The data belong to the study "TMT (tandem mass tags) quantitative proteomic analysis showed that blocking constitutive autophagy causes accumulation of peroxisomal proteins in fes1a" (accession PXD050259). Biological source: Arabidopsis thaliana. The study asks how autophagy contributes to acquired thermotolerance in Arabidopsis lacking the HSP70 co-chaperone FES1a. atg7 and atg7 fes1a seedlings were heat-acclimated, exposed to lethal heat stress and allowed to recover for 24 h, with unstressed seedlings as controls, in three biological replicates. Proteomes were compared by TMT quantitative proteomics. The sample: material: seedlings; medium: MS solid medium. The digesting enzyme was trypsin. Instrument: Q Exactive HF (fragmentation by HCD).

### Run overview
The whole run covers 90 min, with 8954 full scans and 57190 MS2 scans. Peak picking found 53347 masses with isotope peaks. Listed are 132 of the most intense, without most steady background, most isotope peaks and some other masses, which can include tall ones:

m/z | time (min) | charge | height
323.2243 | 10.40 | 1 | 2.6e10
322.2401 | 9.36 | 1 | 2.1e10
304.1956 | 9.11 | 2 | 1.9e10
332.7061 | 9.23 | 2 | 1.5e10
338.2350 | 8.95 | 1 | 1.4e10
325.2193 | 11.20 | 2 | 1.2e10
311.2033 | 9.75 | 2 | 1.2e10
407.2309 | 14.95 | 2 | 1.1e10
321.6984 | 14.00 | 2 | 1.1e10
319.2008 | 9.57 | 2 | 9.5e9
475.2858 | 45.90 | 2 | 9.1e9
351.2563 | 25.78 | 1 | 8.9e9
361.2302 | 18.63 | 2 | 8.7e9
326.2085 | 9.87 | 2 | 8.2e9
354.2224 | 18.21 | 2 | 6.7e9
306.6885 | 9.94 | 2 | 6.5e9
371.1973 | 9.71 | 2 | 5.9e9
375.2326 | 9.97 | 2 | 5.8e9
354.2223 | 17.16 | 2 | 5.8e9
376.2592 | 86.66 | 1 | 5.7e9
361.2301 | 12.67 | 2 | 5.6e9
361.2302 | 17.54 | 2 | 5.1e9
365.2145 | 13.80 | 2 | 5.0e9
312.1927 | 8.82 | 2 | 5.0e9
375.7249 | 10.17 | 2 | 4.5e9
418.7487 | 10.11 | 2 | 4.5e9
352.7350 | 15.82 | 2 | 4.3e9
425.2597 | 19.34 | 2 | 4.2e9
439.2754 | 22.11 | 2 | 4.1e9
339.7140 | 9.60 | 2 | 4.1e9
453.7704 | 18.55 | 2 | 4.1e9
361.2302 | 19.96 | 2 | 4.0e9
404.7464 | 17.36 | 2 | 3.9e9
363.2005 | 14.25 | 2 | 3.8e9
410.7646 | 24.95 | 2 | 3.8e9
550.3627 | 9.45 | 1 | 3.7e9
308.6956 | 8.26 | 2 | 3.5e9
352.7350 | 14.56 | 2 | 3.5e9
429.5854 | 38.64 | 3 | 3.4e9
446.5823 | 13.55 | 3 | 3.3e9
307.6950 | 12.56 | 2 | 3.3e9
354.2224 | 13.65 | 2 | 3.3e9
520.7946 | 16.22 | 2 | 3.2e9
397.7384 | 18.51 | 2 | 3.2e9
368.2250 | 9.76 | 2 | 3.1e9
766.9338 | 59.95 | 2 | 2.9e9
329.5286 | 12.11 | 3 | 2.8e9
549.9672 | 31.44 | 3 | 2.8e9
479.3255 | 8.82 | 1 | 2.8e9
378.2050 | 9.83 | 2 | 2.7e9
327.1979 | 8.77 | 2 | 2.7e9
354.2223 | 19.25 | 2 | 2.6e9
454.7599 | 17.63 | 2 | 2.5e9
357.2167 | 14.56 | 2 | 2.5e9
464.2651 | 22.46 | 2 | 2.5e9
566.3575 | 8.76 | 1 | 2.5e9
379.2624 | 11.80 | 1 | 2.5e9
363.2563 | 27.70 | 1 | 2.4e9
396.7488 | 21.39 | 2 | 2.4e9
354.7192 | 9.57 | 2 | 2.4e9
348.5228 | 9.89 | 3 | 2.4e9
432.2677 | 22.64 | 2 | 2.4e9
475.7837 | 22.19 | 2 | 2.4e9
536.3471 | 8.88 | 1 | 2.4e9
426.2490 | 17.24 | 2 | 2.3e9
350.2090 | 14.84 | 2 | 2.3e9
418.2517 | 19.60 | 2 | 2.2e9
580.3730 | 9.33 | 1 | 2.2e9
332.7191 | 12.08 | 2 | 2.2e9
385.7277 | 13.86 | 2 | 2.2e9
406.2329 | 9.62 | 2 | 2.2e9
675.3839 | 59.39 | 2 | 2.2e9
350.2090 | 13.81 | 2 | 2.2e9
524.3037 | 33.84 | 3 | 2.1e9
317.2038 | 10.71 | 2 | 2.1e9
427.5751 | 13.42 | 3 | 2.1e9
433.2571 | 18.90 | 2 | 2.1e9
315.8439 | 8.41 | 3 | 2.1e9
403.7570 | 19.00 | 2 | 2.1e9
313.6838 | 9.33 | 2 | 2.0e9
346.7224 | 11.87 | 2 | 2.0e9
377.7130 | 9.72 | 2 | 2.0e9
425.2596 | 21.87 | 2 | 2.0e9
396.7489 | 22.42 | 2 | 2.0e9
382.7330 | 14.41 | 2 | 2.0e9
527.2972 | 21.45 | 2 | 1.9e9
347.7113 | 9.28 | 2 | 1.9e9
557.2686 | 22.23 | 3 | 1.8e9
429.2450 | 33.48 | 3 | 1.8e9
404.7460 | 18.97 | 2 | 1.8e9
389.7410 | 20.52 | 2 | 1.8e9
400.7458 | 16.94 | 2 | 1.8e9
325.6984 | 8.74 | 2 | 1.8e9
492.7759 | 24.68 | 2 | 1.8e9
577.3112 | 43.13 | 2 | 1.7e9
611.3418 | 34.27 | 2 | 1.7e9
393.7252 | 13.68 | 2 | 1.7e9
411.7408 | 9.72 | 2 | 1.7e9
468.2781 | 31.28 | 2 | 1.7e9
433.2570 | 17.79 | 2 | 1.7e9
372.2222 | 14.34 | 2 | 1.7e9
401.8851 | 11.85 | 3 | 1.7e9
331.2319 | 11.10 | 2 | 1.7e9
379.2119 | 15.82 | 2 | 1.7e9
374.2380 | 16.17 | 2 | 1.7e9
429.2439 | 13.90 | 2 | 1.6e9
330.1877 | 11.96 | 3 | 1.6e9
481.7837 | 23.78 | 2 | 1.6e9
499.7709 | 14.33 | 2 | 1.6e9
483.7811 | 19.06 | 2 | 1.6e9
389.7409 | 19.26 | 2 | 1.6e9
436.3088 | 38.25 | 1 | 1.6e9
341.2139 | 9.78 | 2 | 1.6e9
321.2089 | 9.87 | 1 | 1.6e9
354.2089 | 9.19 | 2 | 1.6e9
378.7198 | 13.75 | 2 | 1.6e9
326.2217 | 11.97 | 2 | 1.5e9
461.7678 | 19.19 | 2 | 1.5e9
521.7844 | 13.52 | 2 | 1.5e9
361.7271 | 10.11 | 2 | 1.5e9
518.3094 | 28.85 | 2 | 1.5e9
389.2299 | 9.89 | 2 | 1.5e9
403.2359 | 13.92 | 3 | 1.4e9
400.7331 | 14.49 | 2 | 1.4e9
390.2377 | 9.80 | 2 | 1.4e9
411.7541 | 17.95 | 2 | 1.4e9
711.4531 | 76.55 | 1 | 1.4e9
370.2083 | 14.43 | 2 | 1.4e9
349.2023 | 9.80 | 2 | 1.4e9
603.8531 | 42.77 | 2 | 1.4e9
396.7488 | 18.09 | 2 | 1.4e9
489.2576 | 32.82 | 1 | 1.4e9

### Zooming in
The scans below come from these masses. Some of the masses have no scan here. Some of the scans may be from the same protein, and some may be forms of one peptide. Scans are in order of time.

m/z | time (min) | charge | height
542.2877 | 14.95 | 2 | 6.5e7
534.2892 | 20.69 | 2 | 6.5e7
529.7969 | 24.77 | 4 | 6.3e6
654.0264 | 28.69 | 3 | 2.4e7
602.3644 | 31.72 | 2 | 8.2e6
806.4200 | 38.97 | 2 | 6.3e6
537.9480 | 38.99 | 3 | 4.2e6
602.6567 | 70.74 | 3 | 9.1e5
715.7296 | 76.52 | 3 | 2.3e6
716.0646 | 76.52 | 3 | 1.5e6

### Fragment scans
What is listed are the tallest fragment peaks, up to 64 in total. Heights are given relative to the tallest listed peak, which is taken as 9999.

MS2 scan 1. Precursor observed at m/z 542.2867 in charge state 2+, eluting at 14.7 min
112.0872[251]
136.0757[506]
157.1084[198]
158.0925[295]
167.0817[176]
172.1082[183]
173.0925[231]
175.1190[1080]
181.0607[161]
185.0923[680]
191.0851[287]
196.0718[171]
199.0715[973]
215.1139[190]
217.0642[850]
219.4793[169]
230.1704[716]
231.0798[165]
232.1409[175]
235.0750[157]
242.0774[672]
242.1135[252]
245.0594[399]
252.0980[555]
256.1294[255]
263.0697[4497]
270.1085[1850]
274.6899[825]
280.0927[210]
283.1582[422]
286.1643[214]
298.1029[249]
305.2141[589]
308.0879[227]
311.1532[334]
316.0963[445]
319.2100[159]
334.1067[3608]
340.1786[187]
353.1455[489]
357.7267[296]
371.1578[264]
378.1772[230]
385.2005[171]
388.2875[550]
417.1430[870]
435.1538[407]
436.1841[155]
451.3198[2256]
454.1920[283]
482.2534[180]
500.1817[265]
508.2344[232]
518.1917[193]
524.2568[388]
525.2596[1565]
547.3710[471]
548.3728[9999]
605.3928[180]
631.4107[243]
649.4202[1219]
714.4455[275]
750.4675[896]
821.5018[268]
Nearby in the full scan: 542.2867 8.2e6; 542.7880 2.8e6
Peak labels:
mz,ion
451.3198,y1+
548.3728,y2+
649.4202,y3+
750.4675,y4+
821.5018,y5+
263.0697,b2+
334.1067,b3+
435.1538,b4+
631.4107,y3-H2O+
199.0715,b2-CH4SO+
245.0594,b2-H2O+
270.1085,b3-CH4SO+
316.0963,b3-H2O+
371.1578,b4-CH4SO+
417.1430,b4-H2O+
518.1917,b5-H2O+
235.0750,a2+
173.0925,AT internal
305.2141,cleaved tag
Best candidate: M[Oxidation]DATTPK[TMTpro] (confidence 99%)
From: Elongation factor 1-alpha 1 (A1, P0DH99)

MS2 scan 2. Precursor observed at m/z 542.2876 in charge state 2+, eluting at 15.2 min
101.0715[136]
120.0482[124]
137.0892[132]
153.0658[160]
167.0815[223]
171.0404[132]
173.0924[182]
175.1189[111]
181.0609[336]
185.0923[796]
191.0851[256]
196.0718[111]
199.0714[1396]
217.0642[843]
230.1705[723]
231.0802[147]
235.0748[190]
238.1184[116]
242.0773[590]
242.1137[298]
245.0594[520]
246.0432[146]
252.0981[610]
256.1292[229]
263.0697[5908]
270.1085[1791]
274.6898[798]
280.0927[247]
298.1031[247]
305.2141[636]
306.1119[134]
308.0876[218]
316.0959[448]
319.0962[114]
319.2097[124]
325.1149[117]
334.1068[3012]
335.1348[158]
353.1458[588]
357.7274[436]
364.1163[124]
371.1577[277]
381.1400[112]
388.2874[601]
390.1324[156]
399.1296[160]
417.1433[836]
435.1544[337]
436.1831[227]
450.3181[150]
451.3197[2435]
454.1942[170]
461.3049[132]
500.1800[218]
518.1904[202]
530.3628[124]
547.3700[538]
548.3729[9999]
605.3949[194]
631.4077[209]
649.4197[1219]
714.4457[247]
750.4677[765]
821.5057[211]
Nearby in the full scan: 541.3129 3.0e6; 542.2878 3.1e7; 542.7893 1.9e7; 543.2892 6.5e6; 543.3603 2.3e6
Same precursor as scan 1. Shared peaks include that scan's b2+, b3+, b4+, y1+, y2+, y3+, y4+ and y5+.
Peak labels:
mz,ion
451.3197,y1+
548.3729,y2+
649.4197,y3+
750.4677,y4+
821.5057,y5+
263.0697,b2+
334.1068,b3+
435.1544,b4+
530.3628,y2-H2O+
631.4077,y3-H2O+
199.0714,b2-CH4SO+
245.0594,b2-H2O+
270.1085,b3-CH4SO+
316.0959,b3-H2O+
371.1577,b4-CH4SO+
417.1433,b4-H2O+
518.1904,b5-H2O+
120.0482,a1+
235.0748,a2+
306.1119,a3+
173.0924,AT internal
305.2141,cleaved tag
Best candidate: M[Oxidation]DATTPK[TMTpro] (confidence 99%)
From: Elongation factor 1-alpha 1 (A1, P0DH99)

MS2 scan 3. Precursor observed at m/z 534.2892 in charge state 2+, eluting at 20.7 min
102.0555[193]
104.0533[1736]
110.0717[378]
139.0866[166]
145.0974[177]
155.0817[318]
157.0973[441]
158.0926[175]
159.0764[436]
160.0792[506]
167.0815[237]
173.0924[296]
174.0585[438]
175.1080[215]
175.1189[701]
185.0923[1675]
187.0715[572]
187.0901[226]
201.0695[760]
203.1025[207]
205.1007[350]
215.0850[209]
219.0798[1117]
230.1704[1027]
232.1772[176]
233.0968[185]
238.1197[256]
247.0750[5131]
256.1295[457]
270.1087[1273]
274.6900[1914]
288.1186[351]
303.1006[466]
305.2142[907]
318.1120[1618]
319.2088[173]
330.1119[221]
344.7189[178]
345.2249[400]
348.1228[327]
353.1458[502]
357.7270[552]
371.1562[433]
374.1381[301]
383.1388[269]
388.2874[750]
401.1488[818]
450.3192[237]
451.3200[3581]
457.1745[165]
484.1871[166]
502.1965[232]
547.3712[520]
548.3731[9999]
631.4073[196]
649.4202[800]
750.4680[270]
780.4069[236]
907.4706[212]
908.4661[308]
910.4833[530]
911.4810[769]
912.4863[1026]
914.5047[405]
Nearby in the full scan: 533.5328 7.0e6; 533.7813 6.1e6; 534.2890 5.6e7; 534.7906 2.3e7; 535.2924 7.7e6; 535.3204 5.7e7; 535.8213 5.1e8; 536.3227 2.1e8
Compared with scan 1, the neutral mass is about 15.99 Da lighter. The peaks in common include that scan's y1+, y2+, y3+ and y4+. Moved by the same mass: scan 1's b2+ to 247.0750, b3+ to 318.1120.
Peak labels:
mz,ion
451.3200,y1+
548.3731,y2+
649.4202,y3+
750.4680,y4+
247.0750,b2+
318.1120,b3+
631.4073,y3-H2O+
401.1488,b4-H2O+
502.1965,b5-H2O+
219.0798,a2+
145.0974,AT-CO internal
155.0817,AT-H2O internal
159.0764,DA-CO internal
173.0924,AT internal
175.1080,TT-CO internal
185.0923,TT-H2O internal
187.0715,DA internal
203.1025,TT internal
270.1087,DAT-H2O internal
288.1186,DAT internal
104.0533,immonium M
305.2142,cleaved tag
Best candidate: MDATTPK[TMTpro] (confidence 98%)
From: Elongation factor 1-alpha 1 (A1, P0DH99)

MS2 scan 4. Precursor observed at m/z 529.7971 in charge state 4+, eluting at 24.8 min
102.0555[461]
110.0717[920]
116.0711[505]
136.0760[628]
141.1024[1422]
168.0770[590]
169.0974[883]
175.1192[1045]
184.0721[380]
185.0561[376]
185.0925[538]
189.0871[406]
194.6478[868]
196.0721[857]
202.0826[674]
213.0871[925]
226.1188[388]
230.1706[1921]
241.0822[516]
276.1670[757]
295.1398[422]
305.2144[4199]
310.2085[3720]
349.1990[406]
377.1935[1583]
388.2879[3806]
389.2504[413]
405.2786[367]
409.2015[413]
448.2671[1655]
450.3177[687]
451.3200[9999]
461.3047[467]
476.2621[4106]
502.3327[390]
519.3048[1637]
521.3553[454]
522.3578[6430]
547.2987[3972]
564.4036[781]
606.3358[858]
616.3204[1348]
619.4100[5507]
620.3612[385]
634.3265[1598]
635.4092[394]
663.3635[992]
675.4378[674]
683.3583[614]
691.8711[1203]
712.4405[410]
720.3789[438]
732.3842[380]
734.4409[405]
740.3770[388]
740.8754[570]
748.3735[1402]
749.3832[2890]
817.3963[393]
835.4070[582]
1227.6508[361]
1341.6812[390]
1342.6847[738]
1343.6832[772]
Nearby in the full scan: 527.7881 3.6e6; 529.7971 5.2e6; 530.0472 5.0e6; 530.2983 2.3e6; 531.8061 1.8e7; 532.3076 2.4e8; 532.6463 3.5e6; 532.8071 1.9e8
Peak labels:
mz,ion
451.3200,y1+
522.3578,y2+
619.4100,y3+
310.2085,y3++
734.4409,y4+
377.1935,b3+
476.2621,b4+
547.2987,b5+
634.3265,b6+
748.3735,b7+
835.4070,b8+
691.8711,b10++
749.3832,b11++
616.3204,b6-H2O+
817.3963,b8-H2O+
409.2015,b8-H2O++
683.3583,b10-NH3++
740.3770,b11-H2O++
740.8754,b11-NH3++
349.1990,a3+
448.2671,a4+
519.3048,a5+
606.3358,a6+
720.3789,a7+
141.1024,PA-CO internal
169.0974,PA internal
184.0721,SN-H2O internal
185.0925,DP-CO internal
202.0826,SN internal
213.0871,DP internal
663.3635,K[TMTpro]DD internal
136.0760,immonium Y
305.2144,cleaved tag
Best candidate: RGYVASNSK[TMTpro]DDPAK[TMTpro] (confidence 99%)
From: Elongation factor 1-alpha 1 (A1, P0DH99)

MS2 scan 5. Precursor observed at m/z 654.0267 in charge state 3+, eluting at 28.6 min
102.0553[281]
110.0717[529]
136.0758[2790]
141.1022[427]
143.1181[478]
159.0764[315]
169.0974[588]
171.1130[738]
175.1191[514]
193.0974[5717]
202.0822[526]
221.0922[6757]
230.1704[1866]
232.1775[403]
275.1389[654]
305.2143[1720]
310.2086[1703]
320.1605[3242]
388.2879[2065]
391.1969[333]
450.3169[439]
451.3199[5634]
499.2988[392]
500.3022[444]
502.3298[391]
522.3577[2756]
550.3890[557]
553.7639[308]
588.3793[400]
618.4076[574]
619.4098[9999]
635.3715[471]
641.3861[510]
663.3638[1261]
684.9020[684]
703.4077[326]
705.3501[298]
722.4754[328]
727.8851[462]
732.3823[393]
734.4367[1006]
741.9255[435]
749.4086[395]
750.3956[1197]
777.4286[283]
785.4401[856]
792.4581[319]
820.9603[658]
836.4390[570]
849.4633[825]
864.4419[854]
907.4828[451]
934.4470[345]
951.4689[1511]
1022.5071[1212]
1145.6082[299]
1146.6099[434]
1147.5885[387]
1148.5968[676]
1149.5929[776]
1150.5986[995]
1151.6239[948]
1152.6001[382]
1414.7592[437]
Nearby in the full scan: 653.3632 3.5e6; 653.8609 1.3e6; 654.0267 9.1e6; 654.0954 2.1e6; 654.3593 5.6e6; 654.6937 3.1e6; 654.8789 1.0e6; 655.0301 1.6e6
Against scan 4, this peptide measures about 156.10 Da lighter. Recurring here: scan 4's y1+, y2+, y3+, y3++ and y4+. Shifted by that mass: that scan's b3+ to 221.0922 (b2+ here), b4+ to 320.1605 (b3+ here), b5+ to 391.1969 (b4+ here).
Peak labels:
mz,ion
451.3199,y1+
522.3577,y2+
619.4098,y3+
310.2086,y3++
734.4367,y4+
849.4633,y5+
641.3861,y6++
684.9020,y7++
741.9255,y8++
785.4401,y9++
820.9603,y10++
221.0922,b2+
320.1605,b3+
391.1969,b4+
193.0974,a2+
141.1022,PA-CO internal
143.1181,VA-CO internal
159.0764,AS internal
169.0974,PA internal
171.1130,VA internal
202.0822,SN internal
635.3715,SK[TMTpro]D internal
663.3638,K[TMTpro]DD internal
749.4086,NSK[TMTpro]D internal
750.3956,SK[TMTpro]DD internal
136.0758,immonium Y
305.2143,cleaved tag
Best candidate: GYVASNSK[TMTpro]DDPAK[TMTpro] (confidence 99%)
From: Elongation factor 1-alpha 1 (A1, P0DH99)

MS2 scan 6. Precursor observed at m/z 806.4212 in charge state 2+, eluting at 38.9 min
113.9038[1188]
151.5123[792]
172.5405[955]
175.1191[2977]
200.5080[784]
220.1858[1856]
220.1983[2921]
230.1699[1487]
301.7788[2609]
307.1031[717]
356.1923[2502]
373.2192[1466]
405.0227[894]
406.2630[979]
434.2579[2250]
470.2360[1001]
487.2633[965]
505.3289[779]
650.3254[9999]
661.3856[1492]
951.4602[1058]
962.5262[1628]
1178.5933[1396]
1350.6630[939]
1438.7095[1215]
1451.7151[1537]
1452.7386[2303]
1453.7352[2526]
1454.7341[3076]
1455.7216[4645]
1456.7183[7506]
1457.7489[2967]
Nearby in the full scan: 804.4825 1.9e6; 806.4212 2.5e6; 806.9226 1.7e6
Peak labels:
mz,ion
175.1191,y1+
373.2192,y3+
487.2633,y4+
650.3254,y5+
951.4602,y8+
1178.5933,y10+
434.2579,b1+
661.3856,b3+
962.5262,b6+
356.1923,y3-NH3+
470.2360,y4-NH3+
406.2630,a1+
505.3289,a2+
Best candidate: [TMTpro]-EVQSVDYNPTR (confidence 99%)
From: Peroxisome biogenesis protein 7 (PEX7, Q9XF57)

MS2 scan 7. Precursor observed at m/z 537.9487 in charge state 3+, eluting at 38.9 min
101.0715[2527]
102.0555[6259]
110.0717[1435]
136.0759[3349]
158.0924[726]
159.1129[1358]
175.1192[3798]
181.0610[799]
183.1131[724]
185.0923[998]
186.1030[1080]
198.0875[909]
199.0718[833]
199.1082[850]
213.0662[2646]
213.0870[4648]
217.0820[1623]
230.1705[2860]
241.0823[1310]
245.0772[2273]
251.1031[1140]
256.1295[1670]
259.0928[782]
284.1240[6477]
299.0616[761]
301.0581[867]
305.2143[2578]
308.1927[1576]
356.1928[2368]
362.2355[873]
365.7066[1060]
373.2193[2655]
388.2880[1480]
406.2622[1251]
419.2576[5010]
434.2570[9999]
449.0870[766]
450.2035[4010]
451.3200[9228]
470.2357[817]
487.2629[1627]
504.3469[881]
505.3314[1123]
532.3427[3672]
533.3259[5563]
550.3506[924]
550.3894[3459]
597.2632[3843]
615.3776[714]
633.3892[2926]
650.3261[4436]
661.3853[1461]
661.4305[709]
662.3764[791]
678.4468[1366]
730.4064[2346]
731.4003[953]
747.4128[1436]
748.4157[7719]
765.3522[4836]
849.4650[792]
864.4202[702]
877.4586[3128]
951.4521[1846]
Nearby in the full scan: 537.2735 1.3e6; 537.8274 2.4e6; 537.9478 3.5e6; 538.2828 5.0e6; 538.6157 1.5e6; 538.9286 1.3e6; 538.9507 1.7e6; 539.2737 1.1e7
The same neutral mass as scan 6, at another charge and at about the same time. Recurring here: that scan's b1+, b3+, y1+, y3+, y4+, y5+ and y8+.
Peak labels:
mz,ion
175.1192,y1+
373.2193,y3+
487.2629,y4+
650.3261,y5+
765.3522,y6+
864.4202,y7+
951.4521,y8+
434.2570,b1+
533.3259,b2+
661.3853,b3+
748.4157,b4+
158.0924,y1-NH3+
356.1928,y3-NH3+
470.2357,y4-NH3+
730.4064,b4-H2O+
406.2622,a1+
505.3314,a2+
633.3892,a3+
101.0715,immonium Q
102.0555,immonium E
136.0759,immonium Y
305.2143,cleaved tag
Best candidate: [TMTpro]-EVQSVDYNPTR (confidence 99%)
From: Peroxisome biogenesis protein 7 (PEX7, Q9XF57)

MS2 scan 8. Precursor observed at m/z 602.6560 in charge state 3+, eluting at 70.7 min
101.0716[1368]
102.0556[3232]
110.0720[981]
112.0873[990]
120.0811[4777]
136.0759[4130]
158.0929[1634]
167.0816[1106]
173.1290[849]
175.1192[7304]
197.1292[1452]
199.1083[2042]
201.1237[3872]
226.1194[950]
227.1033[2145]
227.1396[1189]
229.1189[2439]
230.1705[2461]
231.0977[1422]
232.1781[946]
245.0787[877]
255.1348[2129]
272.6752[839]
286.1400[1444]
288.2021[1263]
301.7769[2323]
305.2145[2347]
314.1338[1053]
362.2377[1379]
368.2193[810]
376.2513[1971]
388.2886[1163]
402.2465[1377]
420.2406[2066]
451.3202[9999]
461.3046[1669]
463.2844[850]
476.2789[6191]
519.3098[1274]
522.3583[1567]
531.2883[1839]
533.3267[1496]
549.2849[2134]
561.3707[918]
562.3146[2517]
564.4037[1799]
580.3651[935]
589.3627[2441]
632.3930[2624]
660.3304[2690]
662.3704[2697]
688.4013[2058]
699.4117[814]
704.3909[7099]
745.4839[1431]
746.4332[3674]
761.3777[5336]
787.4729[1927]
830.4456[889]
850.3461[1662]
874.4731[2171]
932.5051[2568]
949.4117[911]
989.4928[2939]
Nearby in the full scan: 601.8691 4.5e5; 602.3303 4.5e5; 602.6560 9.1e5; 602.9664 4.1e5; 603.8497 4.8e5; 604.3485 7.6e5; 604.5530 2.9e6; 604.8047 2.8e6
Peak labels:
mz,ion
175.1192,y1+
288.2021,y2+
402.2465,y3+
531.2883,y4+
660.3304,y5+
761.3777,y6+
874.4731,y7+
989.4928,y8+
362.2377,b1+
476.2789,b2+
589.3627,b3+
704.3909,b4+
932.5051,b6+
158.0929,y1-NH3+
561.3707,a3+
102.0556,immonium E
112.0873,immonium R-NH3
305.2145,cleaved tag
Best candidate: [TMTpro]-GNLDLDLTEENLR (confidence 99%)
From: Proline-rich spliceosome-associated (PSP) family protein / zinc knuckle (CCHC-type) family protein (MBB18.15, Q93YW4)

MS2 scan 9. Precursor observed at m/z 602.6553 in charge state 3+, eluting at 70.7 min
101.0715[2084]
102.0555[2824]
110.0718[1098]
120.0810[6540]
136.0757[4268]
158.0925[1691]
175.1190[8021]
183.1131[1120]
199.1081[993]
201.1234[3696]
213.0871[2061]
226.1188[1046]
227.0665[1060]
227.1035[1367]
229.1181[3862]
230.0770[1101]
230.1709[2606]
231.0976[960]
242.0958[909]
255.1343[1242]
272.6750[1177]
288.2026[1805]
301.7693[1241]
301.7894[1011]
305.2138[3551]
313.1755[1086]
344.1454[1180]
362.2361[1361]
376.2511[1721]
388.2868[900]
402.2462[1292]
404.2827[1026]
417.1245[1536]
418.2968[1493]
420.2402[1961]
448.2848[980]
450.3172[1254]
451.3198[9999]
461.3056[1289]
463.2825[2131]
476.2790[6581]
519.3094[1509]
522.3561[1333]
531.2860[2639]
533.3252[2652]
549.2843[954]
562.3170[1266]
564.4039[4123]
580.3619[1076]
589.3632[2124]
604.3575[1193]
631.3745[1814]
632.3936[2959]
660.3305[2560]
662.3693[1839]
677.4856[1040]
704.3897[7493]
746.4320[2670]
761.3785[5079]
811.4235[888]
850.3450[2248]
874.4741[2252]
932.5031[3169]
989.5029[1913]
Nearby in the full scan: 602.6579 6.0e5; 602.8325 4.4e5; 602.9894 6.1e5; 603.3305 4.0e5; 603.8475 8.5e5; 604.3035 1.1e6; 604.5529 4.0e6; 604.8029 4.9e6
Same precursor as scan 8 and at about the same time. Recurring here: scan 8's b4+, b6+, y1+, y2+, y3+, y4+, y5+ and y6+.
Peak labels:
mz,ion
175.1190,y1+
288.2026,y2+
402.2462,y3+
531.2860,y4+
660.3305,y5+
761.3785,y6+
362.2361,b1+
476.2790,b2+
589.3632,b3+
704.3897,b4+
932.5031,b6+
158.0925,y1-NH3+
448.2848,a2+
344.1454,DLD internal
102.0555,immonium E
305.2138,cleaved tag
Best candidate: [TMTpro]-GNLDLDLTEENLR (confidence 99%)
From: Proline-rich spliceosome-associated (PSP) family protein / zinc knuckle (CCHC-type) family protein (MBB18.15, Q93YW4)

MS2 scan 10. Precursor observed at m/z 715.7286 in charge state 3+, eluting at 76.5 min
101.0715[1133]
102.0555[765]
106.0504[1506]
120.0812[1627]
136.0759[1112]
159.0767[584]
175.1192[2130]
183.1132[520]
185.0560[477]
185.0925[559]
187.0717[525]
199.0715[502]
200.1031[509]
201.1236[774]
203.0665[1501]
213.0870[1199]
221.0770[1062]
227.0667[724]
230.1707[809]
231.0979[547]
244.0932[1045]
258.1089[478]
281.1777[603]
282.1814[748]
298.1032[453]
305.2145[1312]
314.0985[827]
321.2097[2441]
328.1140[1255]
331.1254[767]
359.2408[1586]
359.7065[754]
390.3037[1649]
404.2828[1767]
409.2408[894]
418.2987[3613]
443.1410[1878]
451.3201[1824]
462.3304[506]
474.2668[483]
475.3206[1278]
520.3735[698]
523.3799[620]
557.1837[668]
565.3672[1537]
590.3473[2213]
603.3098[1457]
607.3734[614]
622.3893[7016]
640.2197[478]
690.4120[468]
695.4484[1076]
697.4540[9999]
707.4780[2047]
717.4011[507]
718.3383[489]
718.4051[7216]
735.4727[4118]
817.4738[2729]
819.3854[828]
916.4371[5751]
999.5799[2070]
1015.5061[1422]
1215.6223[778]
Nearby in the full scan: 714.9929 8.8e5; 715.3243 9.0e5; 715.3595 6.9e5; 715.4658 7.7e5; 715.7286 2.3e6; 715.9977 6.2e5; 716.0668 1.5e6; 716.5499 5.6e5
Peak labels:
mz,ion
175.1192,y1+
359.2408,y3+
474.2668,y4+
603.3098,y5+
718.3383,y6+
819.3854,y7+
916.4371,y8+
1015.5061,y9+
1215.6223,y11+
404.2828,b1+
475.3206,b2+
590.3473,b3+
718.4051,b4+
817.4738,b5+
999.5799,b7-H2O+
690.4120,a4+
101.0715,immonium Q
102.0555,immonium E
305.2145,cleaved tag
Best candidate: [TMTpro]-VADQVLSIVPTDEDAIR (confidence 99%)
From: Signal recognition particle subunit SRP72 (At1g67680, Q9FXD4)

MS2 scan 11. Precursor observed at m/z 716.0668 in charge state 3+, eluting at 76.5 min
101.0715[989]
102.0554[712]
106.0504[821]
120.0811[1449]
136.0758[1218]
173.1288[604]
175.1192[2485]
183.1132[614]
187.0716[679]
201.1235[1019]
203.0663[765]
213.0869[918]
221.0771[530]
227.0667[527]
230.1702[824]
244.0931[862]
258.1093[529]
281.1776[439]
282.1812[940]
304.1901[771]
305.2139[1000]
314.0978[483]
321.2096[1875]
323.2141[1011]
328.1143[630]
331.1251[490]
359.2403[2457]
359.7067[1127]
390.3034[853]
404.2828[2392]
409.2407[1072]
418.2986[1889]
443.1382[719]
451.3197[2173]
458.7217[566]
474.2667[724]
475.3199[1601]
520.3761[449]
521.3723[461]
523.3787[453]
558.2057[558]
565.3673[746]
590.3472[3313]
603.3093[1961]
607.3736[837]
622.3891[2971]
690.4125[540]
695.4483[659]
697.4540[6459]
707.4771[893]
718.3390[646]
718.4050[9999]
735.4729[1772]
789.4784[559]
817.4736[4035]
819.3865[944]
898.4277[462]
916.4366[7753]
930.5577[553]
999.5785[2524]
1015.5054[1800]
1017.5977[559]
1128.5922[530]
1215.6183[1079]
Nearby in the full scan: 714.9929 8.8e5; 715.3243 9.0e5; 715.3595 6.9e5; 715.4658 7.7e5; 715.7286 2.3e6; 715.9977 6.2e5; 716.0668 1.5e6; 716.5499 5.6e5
Peak labels:
mz,ion
175.1192,y1+
359.2403,y3+
474.2667,y4+
603.3093,y5+
718.3390,y6+
819.3865,y7+
916.4366,y8+
458.7217,y8++
1015.5054,y9+
1128.5922,y10+
1215.6183,y11+
404.2828,b1+
475.3199,b2+
590.3472,b3+
718.4050,b4+
817.4736,b5+
930.5577,b6+
1017.5977,b7+
898.4277,y8-H2O+
999.5785,b7-H2O+
690.4125,a4+
789.4784,a5+
173.1288,LS-CO internal
183.1132,LS-H2O internal
187.0716,AD internal
201.1235,LS internal
244.0931,DQ internal
558.2057,PTDED internal
101.0715,immonium Q
102.0554,immonium E
305.2139,cleaved tag
Best candidate: [TMTpro]-VADQVLSIVPTDEDAIR isolated at M+1 (confidence 99%)
From: Signal recognition particle subunit SRP72 (At1g67680, Q9FXD4)

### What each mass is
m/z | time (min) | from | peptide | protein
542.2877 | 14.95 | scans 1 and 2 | M[Oxidation]DATTPK[TMTpro] | A1
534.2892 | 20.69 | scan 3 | MDATTPK[TMTpro] | A1
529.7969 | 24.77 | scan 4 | RGYVASNSK[TMTpro]DDPAK[TMTpro] | A1
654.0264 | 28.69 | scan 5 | GYVASNSK[TMTpro]DDPAK[TMTpro] | A1
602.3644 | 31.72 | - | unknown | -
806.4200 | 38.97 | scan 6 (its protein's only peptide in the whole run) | [TMTpro]-EVQSVDYNPTR | PEX7 (rests on one peptide)
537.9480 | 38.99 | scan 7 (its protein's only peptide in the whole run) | [TMTpro]-EVQSVDYNPTR | PEX7 (rests on one peptide)
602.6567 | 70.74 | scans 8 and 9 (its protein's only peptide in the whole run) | [TMTpro]-GNLDLDLTEENLR | MBB18.15 (rests on one peptide)
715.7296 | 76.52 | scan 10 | [TMTpro]-VADQVLSIVPTDEDAIR | Signal recognition particle subunit SRP72 (Q9FXD4)
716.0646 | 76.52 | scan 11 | [TMTpro]-VADQVLSIVPTDEDAIR isolated at M+1 | Signal recognition particle subunit SRP72 (Q9FXD4)

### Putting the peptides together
- Scans 1, 2, 3, 4 and 5: 3 peptides of Elongation factor 1-alpha 1 (A1, P0DH99). These scans cover residues 155-161 and 310-323 of its 449 residues.